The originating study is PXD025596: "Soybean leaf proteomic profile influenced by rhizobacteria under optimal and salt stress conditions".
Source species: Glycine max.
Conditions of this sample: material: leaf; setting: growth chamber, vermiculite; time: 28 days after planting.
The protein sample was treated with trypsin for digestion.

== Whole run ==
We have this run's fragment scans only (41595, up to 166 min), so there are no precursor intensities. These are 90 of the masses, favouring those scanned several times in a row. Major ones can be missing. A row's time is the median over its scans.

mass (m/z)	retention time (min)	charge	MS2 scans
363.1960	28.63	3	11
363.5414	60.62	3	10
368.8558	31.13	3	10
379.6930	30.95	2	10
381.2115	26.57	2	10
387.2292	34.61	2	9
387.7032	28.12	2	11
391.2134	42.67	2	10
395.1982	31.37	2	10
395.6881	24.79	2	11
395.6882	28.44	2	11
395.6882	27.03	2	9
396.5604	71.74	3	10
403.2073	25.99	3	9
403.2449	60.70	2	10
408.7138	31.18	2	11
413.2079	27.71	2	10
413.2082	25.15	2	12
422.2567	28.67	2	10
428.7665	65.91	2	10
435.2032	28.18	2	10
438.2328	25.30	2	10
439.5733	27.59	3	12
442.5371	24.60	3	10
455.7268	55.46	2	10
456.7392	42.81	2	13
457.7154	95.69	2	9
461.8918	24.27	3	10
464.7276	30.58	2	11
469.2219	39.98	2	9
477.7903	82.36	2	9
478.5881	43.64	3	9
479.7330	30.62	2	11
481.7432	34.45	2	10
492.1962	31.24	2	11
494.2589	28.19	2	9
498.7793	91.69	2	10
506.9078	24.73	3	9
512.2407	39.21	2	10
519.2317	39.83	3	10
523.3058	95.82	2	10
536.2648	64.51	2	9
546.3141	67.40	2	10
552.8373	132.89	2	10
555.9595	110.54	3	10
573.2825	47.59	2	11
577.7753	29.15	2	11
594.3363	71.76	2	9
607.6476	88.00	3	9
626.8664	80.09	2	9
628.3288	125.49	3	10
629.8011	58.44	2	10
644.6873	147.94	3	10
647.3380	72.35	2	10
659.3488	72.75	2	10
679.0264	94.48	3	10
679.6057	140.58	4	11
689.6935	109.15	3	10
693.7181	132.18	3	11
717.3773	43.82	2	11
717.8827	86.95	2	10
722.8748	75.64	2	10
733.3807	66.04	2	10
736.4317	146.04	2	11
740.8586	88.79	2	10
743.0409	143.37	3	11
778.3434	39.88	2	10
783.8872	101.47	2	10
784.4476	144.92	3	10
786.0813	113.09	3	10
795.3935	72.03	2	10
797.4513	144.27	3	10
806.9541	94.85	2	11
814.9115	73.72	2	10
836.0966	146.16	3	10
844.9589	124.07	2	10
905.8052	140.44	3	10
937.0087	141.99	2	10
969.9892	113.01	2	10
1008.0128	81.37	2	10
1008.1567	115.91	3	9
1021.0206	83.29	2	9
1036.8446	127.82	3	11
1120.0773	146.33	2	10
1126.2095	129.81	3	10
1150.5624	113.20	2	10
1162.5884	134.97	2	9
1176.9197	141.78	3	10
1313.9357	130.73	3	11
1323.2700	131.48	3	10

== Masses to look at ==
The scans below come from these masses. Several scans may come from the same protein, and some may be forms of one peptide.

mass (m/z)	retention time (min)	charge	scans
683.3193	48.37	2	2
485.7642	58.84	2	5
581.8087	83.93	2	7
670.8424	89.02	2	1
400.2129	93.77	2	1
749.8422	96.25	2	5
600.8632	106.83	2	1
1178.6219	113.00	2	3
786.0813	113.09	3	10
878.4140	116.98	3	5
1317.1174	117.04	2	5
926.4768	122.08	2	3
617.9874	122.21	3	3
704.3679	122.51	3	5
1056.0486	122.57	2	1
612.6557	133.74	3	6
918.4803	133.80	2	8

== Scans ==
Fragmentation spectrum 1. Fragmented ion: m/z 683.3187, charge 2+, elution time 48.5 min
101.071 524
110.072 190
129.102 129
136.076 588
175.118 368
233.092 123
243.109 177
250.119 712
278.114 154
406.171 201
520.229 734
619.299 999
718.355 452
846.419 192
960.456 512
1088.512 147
Sequence: NYQNQVVANC(cam)R 0.99
Peak labels:
imm Q: 101.07
imm Y: 136.08
y1: 175.12
internal QN: 243.11
a2: 250.12
b2: 278.11
b3: 406.17
y4: 520.23
y5: 619.30
y6: 718.36
b7: 846.42
y8: 960.46
y9: 1088.51

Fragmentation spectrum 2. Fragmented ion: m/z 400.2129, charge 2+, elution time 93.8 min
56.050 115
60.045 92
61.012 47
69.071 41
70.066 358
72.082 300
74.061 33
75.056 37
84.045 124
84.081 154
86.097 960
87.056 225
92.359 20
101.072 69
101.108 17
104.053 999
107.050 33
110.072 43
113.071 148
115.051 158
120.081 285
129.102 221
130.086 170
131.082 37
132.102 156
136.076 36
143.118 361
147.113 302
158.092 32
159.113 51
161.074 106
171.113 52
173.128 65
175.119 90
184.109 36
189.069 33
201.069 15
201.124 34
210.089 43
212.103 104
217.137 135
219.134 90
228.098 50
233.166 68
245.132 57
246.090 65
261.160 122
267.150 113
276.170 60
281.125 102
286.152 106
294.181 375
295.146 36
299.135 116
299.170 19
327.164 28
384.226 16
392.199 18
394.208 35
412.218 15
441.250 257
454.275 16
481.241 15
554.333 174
Sequence: GGMIFFK 0.98
Peak labels:
imm K-NH3: 84.08
imm L/I: 86.10
a2: 87.06
imm K: 101.11
imm M: 104.05
b2: 115.05
imm F: 120.08
y1-H2O: 129.10
y1-NH3: 130.09
y1: 147.11
internal GM-CO: 161.07
internal GM: 189.07
internal MI-CO: 217.14
internal IF-CO: 233.17
internal MI: 245.13
b3: 246.09
internal IF: 261.16
internal FF-CO: 267.15
y2-H2O: 276.17
y2: 294.18
internal FF: 295.15
internal MIF: 392.20
y3: 441.25
y4: 554.33

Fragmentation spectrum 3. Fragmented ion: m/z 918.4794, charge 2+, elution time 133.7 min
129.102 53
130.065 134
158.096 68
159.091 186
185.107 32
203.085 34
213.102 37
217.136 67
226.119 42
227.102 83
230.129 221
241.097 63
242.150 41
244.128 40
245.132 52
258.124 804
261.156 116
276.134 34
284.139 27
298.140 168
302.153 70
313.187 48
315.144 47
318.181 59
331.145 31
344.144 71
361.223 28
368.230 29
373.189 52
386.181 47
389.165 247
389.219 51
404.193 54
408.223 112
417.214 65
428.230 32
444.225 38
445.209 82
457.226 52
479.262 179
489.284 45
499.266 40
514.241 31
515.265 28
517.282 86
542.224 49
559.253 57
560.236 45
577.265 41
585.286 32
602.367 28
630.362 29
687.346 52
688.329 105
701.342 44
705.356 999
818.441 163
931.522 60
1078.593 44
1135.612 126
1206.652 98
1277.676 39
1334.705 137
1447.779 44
Sequence: WAMLGAAGFIIPEAFNK 0.99
Peak labels:
y1-H2O: 129.10
imm W: 159.09
internal AM: 203.09
internal ML-CO: 217.14
internal PE: 227.10
a2: 230.13
internal LGA: 242.15
y2-NH3: 244.13
internal ML: 245.13
b2: 258.12
y2: 261.16
internal AGF: 276.13
internal PEA: 298.14
internal MLG: 302.15
internal LGAA: 313.19
internal GFI: 318.18
internal AMLG: 373.19
b3: 389.17
internal AGFI: 389.22
y3: 408.22
internal PEAF: 445.21
y4: 479.26
internal PEAFN: 559.25
y6-H2O: 687.35
y6-NH3: 688.33
b7: 701.34
y6: 705.36
y7: 818.44
y8: 931.52
y9: 1078.59
y10: 1135.61
y11: 1206.65
y13: 1334.71

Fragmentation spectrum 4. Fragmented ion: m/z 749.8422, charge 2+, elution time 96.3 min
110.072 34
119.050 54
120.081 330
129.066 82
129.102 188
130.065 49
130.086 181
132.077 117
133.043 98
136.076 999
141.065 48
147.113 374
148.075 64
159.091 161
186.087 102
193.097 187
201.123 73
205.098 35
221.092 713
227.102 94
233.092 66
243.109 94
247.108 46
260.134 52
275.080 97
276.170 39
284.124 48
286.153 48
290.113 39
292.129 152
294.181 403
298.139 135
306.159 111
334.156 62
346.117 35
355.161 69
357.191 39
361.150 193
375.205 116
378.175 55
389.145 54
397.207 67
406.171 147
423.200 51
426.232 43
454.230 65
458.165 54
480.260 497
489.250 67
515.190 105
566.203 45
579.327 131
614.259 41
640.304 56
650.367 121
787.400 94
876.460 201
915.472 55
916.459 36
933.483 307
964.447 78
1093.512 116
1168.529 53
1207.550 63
Sequence: YGANC(cam)GPEAVWFK 0.99
Peak labels:
imm F: 120.08
internal GA: 129.07
y1-H2O: 129.10
y1-NH3: 130.09
imm C(cam): 133.04
imm Y: 136.08
y1: 147.11
imm W: 159.09
internal AN: 186.09
a2: 193.10
b2: 221.09
internal PE: 227.10
internal GAN: 243.11
internal NC(cam): 275.08
y2-H2O: 276.17
internal GPE: 284.12
internal VW: 286.15
b3: 292.13
y2: 294.18
internal PEA: 298.14
internal WF-CO: 306.16
internal WF: 334.16
internal ANC(cam): 346.12
internal GPEA: 355.16
internal AVW: 357.19
a4: 378.18
b4-NH3: 389.15
internal PEAV: 397.21
b4: 406.17
y3: 480.26
b5: 566.20
y4: 579.33
y5: 650.37
y7: 876.46
y8-H2O: 915.47
y8-NH3: 916.46
y8: 933.48
y9: 1093.51
y10: 1207.55

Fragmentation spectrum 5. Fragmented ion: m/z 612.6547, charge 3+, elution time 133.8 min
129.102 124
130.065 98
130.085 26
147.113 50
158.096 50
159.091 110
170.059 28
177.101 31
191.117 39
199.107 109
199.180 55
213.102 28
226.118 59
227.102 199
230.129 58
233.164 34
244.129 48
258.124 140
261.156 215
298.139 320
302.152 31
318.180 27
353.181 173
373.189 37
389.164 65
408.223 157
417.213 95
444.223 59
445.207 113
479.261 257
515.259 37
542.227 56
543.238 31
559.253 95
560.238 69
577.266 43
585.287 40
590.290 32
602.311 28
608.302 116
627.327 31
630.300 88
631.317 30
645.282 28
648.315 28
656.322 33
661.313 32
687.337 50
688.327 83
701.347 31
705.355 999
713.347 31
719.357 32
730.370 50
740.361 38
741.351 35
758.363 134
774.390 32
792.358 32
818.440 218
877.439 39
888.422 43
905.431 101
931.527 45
Same neutral mass as scan 3, in a different charge state and at about the same time. The peaks in common include that scan's b3, b7, y2, y3, y4, y6, y7 and y8.
Sequence: WAMLGAAGFIIPEAFNK 0.99
Peak labels:
y1-H2O: 129.10
y1-NH3: 130.09
y1: 147.11
imm W: 159.09
internal PE-CO: 199.11
internal PE: 227.10
a2: 230.13
y2-NH3: 244.13
b2: 258.12
y2: 261.16
internal PEA: 298.14
internal MLG: 302.15
internal GFI: 318.18
y6^2: 353.18
internal AMLG: 373.19
b3: 389.16
y3: 408.22
internal PEAF: 445.21
y4: 479.26
internal PEAFN: 559.25
y5-H2O: 590.29
a6: 602.31
y5: 608.30
b6: 630.30
y6-NH3: 688.33
b7: 701.35
y6: 705.36
a8: 730.37
b8-H2O: 740.36
b8: 758.36
y7: 818.44
a9: 877.44
b9: 905.43
y8: 931.53

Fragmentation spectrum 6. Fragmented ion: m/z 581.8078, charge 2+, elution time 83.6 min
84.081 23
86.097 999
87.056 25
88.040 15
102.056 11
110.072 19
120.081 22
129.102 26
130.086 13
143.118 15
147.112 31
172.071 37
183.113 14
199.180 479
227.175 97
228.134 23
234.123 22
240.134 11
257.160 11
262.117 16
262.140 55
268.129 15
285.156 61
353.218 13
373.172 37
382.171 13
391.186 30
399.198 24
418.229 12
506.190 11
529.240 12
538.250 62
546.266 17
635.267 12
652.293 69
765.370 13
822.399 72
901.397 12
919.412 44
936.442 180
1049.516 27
Sequence: IINGLNFEDK 0.99
Peak labels:
imm K-NH3: 84.08
imm L/I: 86.10
imm N: 87.06
imm D: 88.04
imm E: 102.06
imm F: 120.08
y1-H2O: 129.10
y1-NH3: 130.09
y1: 147.11
internal NG: 172.07
a2: 199.18
b2: 227.18
internal IN: 228.13
internal NF-CO: 234.12
internal NF: 262.12
y2: 262.14
internal ING: 285.16
y3-H2O: 373.17
y3: 391.19
internal NGLN: 399.20
internal NFED: 506.19
y4: 538.25
y5-NH3: 635.27
y5: 652.29
y6: 765.37
y7: 822.40
y8-NH3: 919.41
y8: 936.44
y9: 1049.52

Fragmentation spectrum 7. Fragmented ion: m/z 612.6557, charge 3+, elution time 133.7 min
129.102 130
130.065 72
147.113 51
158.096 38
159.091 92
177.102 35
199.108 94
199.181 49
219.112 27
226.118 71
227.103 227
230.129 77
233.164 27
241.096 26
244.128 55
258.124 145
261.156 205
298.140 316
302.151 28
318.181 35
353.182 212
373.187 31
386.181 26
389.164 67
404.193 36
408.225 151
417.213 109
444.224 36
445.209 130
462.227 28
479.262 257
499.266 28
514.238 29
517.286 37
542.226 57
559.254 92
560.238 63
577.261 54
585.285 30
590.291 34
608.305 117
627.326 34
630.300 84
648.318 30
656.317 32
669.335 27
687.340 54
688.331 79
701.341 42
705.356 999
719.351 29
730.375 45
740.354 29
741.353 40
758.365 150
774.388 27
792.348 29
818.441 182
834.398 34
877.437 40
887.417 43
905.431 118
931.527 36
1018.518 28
Same neutral mass as scan 3, at another charge and at about the same time. Shared peaks include scan 3's b3, b7, y2, y3, y4, y6, y7 and y8.
Sequence: WAMLGAAGFIIPEAFNK 0.99
Peak labels:
y1-H2O: 129.10
y1: 147.11
imm W: 159.09
internal PE-CO: 199.11
internal AF: 219.11
internal PE: 227.10
a2: 230.13
y2-NH3: 244.13
b2: 258.12
y2: 261.16
internal PEA: 298.14
internal MLG: 302.15
internal GFI: 318.18
y6^2: 353.18
b3: 389.16
y3: 408.23
internal PEAF: 445.21
y4: 479.26
internal PEAFN: 559.25
y5-H2O: 590.29
y5: 608.31
y6-H2O: 687.34
y6-NH3: 688.33
b7: 701.34
y6: 705.36
a8: 730.38
b8-H2O: 740.35
b8: 758.37
y7: 818.44
a9: 877.44
b9-H2O: 887.42
b9: 905.43
y8: 931.53
b10: 1018.52

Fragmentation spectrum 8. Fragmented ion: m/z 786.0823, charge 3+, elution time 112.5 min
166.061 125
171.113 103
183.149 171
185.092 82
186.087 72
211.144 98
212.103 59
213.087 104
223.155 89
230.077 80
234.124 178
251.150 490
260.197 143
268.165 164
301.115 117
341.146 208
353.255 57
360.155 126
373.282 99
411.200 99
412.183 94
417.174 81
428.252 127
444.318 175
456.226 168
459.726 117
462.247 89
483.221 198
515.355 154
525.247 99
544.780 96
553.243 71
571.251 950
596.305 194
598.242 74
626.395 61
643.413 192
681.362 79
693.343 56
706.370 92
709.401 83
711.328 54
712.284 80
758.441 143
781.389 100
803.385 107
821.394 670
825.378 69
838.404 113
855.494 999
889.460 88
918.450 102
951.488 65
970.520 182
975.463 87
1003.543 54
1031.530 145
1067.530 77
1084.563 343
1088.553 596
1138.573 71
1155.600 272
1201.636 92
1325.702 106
Sequence: LHPGGPFDPLGLANDPDQAALLK 0.99
Peak labels:
internal LG: 171.11
internal PL-CO: 183.15
internal DP-CO: 185.09
internal AN: 186.09
internal PL: 211.14
internal PGG: 212.10
internal DP: 213.09
a2: 223.16
internal ND: 230.08
b2: 251.15
y2: 260.20
internal PLG: 268.17
internal AND: 301.12
internal PDQ: 341.15
internal PFD: 360.16
y3: 373.28
b8^2: 411.20
internal PDQA: 412.18
internal GPFD: 417.17
y8^2: 428.25
y4: 444.32
internal PGGPF: 456.23
b9^2: 459.73
b5: 462.25
internal PDQAA: 483.22
y5: 515.36
b11^2: 544.78
internal PGGPFD: 571.25
internal PDQAAL: 596.31
y6: 643.41
b7: 706.37
y7: 758.44
b8-H2O: 803.39
b8: 821.39
y8: 855.49
b9: 918.45
y9: 970.52
a10: 1003.54
b10: 1031.53
y10-NH3: 1067.53
y10: 1084.56
b11: 1088.55
y11-NH3: 1138.57
y11: 1155.60
b12: 1201.64
y13: 1325.70

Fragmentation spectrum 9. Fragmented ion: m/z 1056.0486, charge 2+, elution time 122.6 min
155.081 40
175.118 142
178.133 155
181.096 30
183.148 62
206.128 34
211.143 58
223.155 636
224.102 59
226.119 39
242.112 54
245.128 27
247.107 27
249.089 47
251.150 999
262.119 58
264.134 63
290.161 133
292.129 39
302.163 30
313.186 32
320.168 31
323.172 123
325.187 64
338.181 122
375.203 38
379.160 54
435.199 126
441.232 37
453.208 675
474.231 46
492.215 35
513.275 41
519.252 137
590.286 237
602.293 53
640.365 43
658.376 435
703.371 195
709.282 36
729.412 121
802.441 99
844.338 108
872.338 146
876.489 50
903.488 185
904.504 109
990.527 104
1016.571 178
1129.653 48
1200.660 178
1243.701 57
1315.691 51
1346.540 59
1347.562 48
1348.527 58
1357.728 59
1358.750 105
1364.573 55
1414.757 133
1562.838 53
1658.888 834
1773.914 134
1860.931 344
Sequence: HLSDPFGNNLLTVIAGSAER 0.99
Peak labels:
y1: 175.12
a2: 223.16
internal PF: 245.13
b2: 251.15
b3-H2O: 320.17
b3: 338.18
y3: 375.20
b4-H2O: 435.20
b4: 453.21
y5: 519.25
y6: 590.29
y7: 703.37
y8: 802.44
y9: 903.49
y10: 1016.57
y11: 1129.65
y12: 1243.70
y13: 1357.73
y14: 1414.76
y16: 1658.89
y17: 1773.91
y18: 1860.93
Probable second peptide in the scan: QYSLPQHEC(cam)GYPGSVFNPLNFAPTLEAK, 3+, precursor 1055.51. Ions: b2 292.13, b3 379.16, y6 658.38, y7 729.41, y9 990.53, y11 1200.66

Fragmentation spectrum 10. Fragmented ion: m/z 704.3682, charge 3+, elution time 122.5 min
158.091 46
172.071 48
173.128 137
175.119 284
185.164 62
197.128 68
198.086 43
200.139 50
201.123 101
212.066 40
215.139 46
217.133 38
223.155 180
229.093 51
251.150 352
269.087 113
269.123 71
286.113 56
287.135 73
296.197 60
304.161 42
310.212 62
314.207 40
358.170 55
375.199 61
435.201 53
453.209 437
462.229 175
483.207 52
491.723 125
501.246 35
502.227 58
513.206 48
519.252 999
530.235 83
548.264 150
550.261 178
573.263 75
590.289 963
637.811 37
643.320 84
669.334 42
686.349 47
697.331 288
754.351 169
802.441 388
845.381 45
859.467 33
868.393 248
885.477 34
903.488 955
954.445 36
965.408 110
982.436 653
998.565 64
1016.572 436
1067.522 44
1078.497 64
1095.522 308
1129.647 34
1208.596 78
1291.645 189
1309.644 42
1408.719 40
Same neutral mass as scan 9, in a different charge state and at about the same time. The peaks in common include that scan's y1, y3, y5, y6, y8, y9, y10 and y11.
Sequence: HLSDPFGNNLLTVIAGSAER 0.99
Peak labels:
y1-NH3: 158.09
internal GN: 172.07
internal LS-CO: 173.13
y1: 175.12
internal LT-H2O: 197.13
internal LS: 201.12
internal LT: 215.14
a2: 223.16
internal NN: 229.09
b2: 251.15
internal GNN: 286.11
y2-NH3: 287.14
internal LTV-H2O: 296.20
y2: 304.16
internal LTV: 314.21
y3-NH3: 358.17
y3: 375.20
b4-H2O: 435.20
b4: 453.21
y4: 462.23
b9-NH3^2: 483.21
b9^2: 491.72
y5-H2O: 501.25
y5-NH3: 502.23
y5: 519.25
internal PFGNN: 530.24
b10^2: 548.26
b5: 550.26
y6-NH3: 573.26
y6: 590.29
internal PFGNNL: 643.32
a6: 669.33
y7-NH3: 686.35
b6: 697.33
b7: 754.35
y8: 802.44
b8: 868.39
y9-H2O: 885.48
y9: 903.49
a9: 954.45
b9-NH3: 965.41
b9: 982.44
y10-H2O: 998.57
y10: 1016.57
a10: 1067.52
b10-NH3: 1078.50
b10: 1095.52
y11: 1129.65
b11: 1208.60
b12-H2O: 1291.65
b12: 1309.64
b13: 1408.72

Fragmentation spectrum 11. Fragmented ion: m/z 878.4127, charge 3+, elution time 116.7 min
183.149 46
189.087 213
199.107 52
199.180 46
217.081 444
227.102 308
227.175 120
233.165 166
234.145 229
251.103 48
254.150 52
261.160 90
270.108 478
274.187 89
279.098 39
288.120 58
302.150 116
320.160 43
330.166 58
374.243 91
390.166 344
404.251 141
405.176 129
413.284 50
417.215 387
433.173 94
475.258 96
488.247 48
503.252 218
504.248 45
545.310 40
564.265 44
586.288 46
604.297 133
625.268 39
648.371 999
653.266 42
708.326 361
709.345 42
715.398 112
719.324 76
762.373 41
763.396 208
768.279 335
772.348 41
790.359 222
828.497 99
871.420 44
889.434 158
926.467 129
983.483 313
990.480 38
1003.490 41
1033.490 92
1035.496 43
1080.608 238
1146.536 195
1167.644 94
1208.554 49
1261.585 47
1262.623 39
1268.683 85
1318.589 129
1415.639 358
Sequence: SEIPEYLTGEVPGDYGYDPFGLSK 0.98
Peak labels:
a2: 189.09
internal PE-CO: 199.11
b2: 217.08
internal PE: 227.10
y2: 234.15
internal DY-CO: 251.10
internal VPG: 254.15
internal PGD: 270.11
internal DY: 279.10
internal TGE: 288.12
internal PFG: 302.15
b3: 330.17
internal PEY: 390.17
y4: 404.25
internal PGDY: 433.17
internal IPEY: 503.25
internal PEYLT: 604.30
y6: 648.37
y13^2: 708.33
b6: 719.32
y7: 763.40
y8: 926.47
y9: 983.48
b9: 990.48
y10: 1146.54
y11: 1261.59
y12: 1318.59
y13: 1415.64

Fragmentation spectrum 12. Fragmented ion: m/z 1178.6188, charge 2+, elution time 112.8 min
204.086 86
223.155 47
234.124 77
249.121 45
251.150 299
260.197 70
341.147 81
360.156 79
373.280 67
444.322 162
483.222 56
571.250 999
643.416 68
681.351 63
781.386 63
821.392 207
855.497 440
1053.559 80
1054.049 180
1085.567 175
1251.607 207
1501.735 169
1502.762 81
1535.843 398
Same neutral mass as scan 8, in a different charge state and at about the same time. Shared peaks include scan 8's b2, b8, y2, y3, y4, y6 and y8.
Sequence: LHPGGPFDPLGLANDPDQAALLK 0.90
Peak labels:
a2: 223.16
b2: 251.15
y2: 260.20
internal PDQ: 341.15
internal PFD: 360.16
y3: 373.28
y4: 444.32
internal PDQAA: 483.22
internal PGGPFD: 571.25
y6: 643.42
b8: 821.39
y8: 855.50
y21^2: 1053.56
b15: 1501.74
y15: 1535.84

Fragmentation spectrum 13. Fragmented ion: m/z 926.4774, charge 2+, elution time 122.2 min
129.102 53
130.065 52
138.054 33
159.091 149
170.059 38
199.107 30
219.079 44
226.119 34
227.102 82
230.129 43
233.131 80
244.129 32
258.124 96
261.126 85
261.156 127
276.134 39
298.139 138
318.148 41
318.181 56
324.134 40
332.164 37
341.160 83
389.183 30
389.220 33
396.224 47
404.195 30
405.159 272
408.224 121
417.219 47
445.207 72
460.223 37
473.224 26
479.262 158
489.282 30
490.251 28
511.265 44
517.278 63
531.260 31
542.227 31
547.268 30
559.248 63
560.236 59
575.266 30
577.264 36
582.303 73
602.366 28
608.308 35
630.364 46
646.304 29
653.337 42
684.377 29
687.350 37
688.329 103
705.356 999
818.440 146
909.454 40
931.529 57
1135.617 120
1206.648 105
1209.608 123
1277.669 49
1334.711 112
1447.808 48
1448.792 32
Compared with scan 7, this peptide measures about 15.99 Da heavier. Recurring here: scan 7's b2, y2, y3, y4, y5, y6, y7 and y8. Shifted by that mass: scan 7's b3 to 405.16.
Sequence: WAM(ox)LGAAGFIIPEAFNK 0.99
Peak labels:
y1-H2O: 129.10
imm W: 159.09
internal PE-CO: 199.11
internal AM(ox): 219.08
internal PE: 227.10
a2: 230.13
internal M(ox)L-CO: 233.13
y2-NH3: 244.13
b2: 258.12
internal M(ox)L: 261.13
y2: 261.16
internal AGF: 276.13
internal PEA: 298.14
internal M(ox)LG: 318.15
internal GFI: 318.18
internal AM(ox)L: 332.16
b3-CH4SO: 341.16
internal AM(ox)LG: 389.18
internal AGFI: 389.22
b3: 405.16
y3: 408.22
internal PEAF: 445.21
y4: 479.26
b5-CH4SO: 511.27
a5: 547.27
internal PEAFN: 559.25
b5: 575.27
b6-CH4SO: 582.30
y5: 608.31
b6: 646.30
b7-CH4SO: 653.34
y6-H2O: 687.35
y6-NH3: 688.33
y6: 705.36
y7: 818.44
y8: 931.53
y10: 1135.62
y11: 1206.65
y13: 1334.71
y14: 1447.81

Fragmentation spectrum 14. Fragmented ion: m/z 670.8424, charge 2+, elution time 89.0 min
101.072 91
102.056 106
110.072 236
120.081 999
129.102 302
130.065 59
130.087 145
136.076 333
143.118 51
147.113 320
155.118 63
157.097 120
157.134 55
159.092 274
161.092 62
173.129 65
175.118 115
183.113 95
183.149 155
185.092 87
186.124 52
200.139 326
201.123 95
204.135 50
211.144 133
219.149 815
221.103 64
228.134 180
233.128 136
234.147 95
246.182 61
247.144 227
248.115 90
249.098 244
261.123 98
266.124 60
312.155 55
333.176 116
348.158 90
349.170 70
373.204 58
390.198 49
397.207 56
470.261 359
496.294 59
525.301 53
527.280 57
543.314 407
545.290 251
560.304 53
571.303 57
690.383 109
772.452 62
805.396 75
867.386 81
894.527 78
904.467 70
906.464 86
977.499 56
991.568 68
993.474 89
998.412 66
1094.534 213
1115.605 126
Sequence: FVTSSEFPLGEK 0.98
Peak labels:
imm E: 102.06
imm F: 120.08
y1-H2O: 129.10
y1-NH3: 130.09
y1: 147.11
a2: 219.15
b2: 247.14
y3: 333.18
internal PLGE: 397.21
y5-H2O: 525.30
y5: 543.31
y6: 690.38
y8: 906.46
y10: 1094.53

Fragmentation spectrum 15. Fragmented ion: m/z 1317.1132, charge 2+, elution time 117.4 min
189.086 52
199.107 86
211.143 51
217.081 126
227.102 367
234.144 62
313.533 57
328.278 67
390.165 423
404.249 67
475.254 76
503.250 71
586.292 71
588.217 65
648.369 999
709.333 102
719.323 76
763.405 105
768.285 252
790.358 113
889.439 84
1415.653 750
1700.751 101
The same neutral mass as scan 11, at another charge. Shared peaks include scan 11's b2, b6, y2, y4, y6, y7 and y13.
Sequence: SEIPEYLTGEVPGDYGYDPFGLSK 0.90
Peak labels:
a2: 189.09
internal PE-CO: 199.11
internal IP: 211.14
b2: 217.08
internal PE: 227.10
y2: 234.14
internal PEY: 390.17
y4: 404.25
internal IPEY: 503.25
y6: 648.37
b6: 719.32
y7: 763.41
y13: 1415.65

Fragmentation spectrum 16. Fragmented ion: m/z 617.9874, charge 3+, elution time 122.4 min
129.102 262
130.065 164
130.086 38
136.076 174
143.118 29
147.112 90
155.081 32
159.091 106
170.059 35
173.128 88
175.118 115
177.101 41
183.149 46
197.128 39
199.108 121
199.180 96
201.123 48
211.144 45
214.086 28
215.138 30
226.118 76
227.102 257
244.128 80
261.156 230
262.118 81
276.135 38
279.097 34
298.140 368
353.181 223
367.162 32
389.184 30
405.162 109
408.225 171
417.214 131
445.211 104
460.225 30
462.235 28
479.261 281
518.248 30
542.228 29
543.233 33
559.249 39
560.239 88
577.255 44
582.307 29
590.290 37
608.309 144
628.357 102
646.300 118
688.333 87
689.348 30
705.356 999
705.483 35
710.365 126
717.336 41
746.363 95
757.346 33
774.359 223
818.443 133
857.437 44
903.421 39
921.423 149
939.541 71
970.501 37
Same neutral mass as scan 13, in a different charge state and at about the same time. Recurring here: scan 13's b3, b6, y2, y3, y4, y5, y6 and y7.
Sequence: WAM(ox)LGAAGFIIPEAFNK 0.99
Peak labels:
y1-H2O: 129.10
y1-NH3: 130.09
y1: 147.11
imm W: 159.09
internal IP-CO: 183.15
internal PE-CO: 199.11
internal IP: 211.14
internal PE: 227.10
y2-NH3: 244.13
y2: 261.16
internal FN: 262.12
internal AGF: 276.14
internal PEA: 298.14
y6^2: 353.18
internal AM(ox)LG: 389.18
b3: 405.16
y3: 408.23
internal PEAF: 445.21
y4-NH3: 462.24
y4: 479.26
b4: 518.25
internal PEAFN: 559.25
y5-H2O: 590.29
y5: 608.31
b6: 646.30
y6-NH3: 688.33
a7: 689.35
y6: 705.36
b8-CH4SO: 710.37
b7: 717.34
a8: 746.36
b8: 774.36
y7: 818.44
b9-H2O: 903.42
b9: 921.42

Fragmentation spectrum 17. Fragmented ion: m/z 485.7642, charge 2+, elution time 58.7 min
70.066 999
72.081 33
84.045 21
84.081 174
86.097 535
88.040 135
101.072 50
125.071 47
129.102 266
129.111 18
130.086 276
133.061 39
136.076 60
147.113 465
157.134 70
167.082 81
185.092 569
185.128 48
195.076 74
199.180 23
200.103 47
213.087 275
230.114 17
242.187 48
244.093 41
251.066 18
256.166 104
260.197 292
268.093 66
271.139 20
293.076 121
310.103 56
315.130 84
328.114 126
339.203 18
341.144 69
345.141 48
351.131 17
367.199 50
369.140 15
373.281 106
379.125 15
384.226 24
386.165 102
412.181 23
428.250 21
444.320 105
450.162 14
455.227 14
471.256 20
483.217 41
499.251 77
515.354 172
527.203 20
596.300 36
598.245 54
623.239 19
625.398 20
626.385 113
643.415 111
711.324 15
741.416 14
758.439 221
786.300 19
Relative to scan 12, this peptide measures about 1385.71 Da lighter. Shared peaks include scan 12's y2, y3, y4 and y6.
Sequence: DPDQAALLK 0.99
Peak labels:
imm P: 70.07
imm Q-NH3: 84.05
imm K-NH3: 84.08
imm L/I: 86.10
a1: 88.04
imm Q: 101.07
y1-H2O: 129.10
y1-NH3: 130.09
y1: 147.11
internal AL-CO: 157.13
a2: 185.09
internal AL: 185.13
b2-H2O: 195.08
internal QA: 200.10
b2: 213.09
y2-H2O: 242.19
internal DQ: 244.09
internal AAL: 256.17
y2: 260.20
internal QAA: 271.14
b3-H2O: 310.10
internal DQA: 315.13
b3: 328.11
internal PDQ: 341.14
y3: 373.28
internal QAAL: 384.23
internal DQAA: 386.17
internal PDQA: 412.18
y8^2: 428.25
y4: 444.32
internal PDQAA: 483.22
y5: 515.35
b5: 527.20
internal PDQAAL: 596.30
b6: 598.25
y6-NH3: 626.39
y6: 643.42
b7: 711.32
y7-NH3: 741.42
y7: 758.44

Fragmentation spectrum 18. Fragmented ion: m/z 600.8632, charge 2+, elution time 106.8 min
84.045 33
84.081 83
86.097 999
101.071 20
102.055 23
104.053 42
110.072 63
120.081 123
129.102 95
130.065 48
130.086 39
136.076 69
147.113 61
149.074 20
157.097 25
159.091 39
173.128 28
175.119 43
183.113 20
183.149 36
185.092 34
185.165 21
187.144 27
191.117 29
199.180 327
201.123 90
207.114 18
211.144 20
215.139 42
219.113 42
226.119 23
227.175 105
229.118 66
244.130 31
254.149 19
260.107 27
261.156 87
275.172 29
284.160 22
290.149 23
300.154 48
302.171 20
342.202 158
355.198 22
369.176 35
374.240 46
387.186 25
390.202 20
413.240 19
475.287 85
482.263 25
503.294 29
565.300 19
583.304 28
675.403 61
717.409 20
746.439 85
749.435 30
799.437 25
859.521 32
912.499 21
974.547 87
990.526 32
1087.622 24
Sequence: ILDLASITLNK 0.99
Peak labels:
imm K-NH3: 84.08
imm L/I: 86.10
y1-H2O: 129.10
y1-NH3: 130.09
y1: 147.11
internal SI-CO: 173.13
internal SI-H2O: 183.11
internal IT-CO: 187.14
a2: 199.18
internal SI: 201.12
internal IT: 215.14
b2: 227.18
internal LD: 229.12
y2-NH3: 244.13
y2: 261.16
internal SIT-H2O: 284.16
internal DLA: 300.15
internal SIT: 302.17
b3: 342.20
y3: 374.24
internal DLAS: 387.19
internal LDLA: 413.24
y4: 475.29
y6: 675.40
y7: 746.44
y8: 859.52
y9: 974.55

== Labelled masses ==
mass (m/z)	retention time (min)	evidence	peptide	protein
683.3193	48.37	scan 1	NYQNQVVANC(cam)R	Serine hydroxymethyltransferase (C6ZJY9)
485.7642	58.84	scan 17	DPDQAALLK	Chlorophyll a-b binding protein, chloroplastic (A0A0R0I8Z5)
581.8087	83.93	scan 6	IINGLNFEDK	Chlorophyll a-b binding protein, chloroplastic (A0A0R0I8Z5)
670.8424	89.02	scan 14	FVTSSEFPLGEK	Serine hydroxymethyltransferase (C6ZJY9)
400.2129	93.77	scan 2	GGMIFFK	Serine hydroxymethyltransferase (C6ZJY9)
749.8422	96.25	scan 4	YGANC(cam)GPEAVWFK	Chlorophyll a-b binding protein, chloroplastic (A0A0R0I8Z5)
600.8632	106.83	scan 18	ILDLASITLNK	Serine hydroxymethyltransferase (C6ZJY9)
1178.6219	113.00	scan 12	LHPGGPFDPLGLANDPDQAALLK	Chlorophyll a-b binding protein, chloroplastic (A0A0R0I8Z5)
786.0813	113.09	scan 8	LHPGGPFDPLGLANDPDQAALLK	Chlorophyll a-b binding protein, chloroplastic (A0A0R0I8Z5)
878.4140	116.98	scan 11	SEIPEYLTGEVPGDYGYDPFGLSK	Chlorophyll a-b binding protein, chloroplastic (A0A0R0I8Z5)
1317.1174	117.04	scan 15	SEIPEYLTGEVPGDYGYDPFGLSK	Chlorophyll a-b binding protein, chloroplastic (A0A0R0I8Z5)
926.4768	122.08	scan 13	WAM(ox)LGAAGFIIPEAFNK	Chlorophyll a-b binding protein, chloroplastic (A0A0R0I8Z5)
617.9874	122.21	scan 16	WAM(ox)LGAAGFIIPEAFNK	Chlorophyll a-b binding protein, chloroplastic (A0A0R0I8Z5)
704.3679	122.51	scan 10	HLSDPFGNNLLTVIAGSAER	Chlorophyll a-b binding protein, chloroplastic (A0A0R0I8Z5)
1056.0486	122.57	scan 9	HLSDPFGNNLLTVIAGSAER	Chlorophyll a-b binding protein, chloroplastic (A0A0R0I8Z5)
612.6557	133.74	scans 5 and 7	WAMLGAAGFIIPEAFNK	Chlorophyll a-b binding protein, chloroplastic (A0A0R0I8Z5)
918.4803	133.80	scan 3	WAMLGAAGFIIPEAFNK	Chlorophyll a-b binding protein, chloroplastic (A0A0R0I8Z5)

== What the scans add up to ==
- Scans 1, 2, 14 and 18: 4 peptides of Serine hydroxymethyltransferase (LOC100305381, C6ZJY9). These scans cover residues 328-334, 381-391, 431-441 and 505-516 of its 536 residues.
- Scans 3, 4, 5, 6, 7, 8, 9, 10, 11, 12, 13, 15, 16 and 17: 7 peptides of Chlorophyll a-b binding protein, chloroplastic (LOC100806585, A0A0R0I8Z5). These scans cover residues 90-113, 131-160, 201-233 and 268-287 of its 291 residues.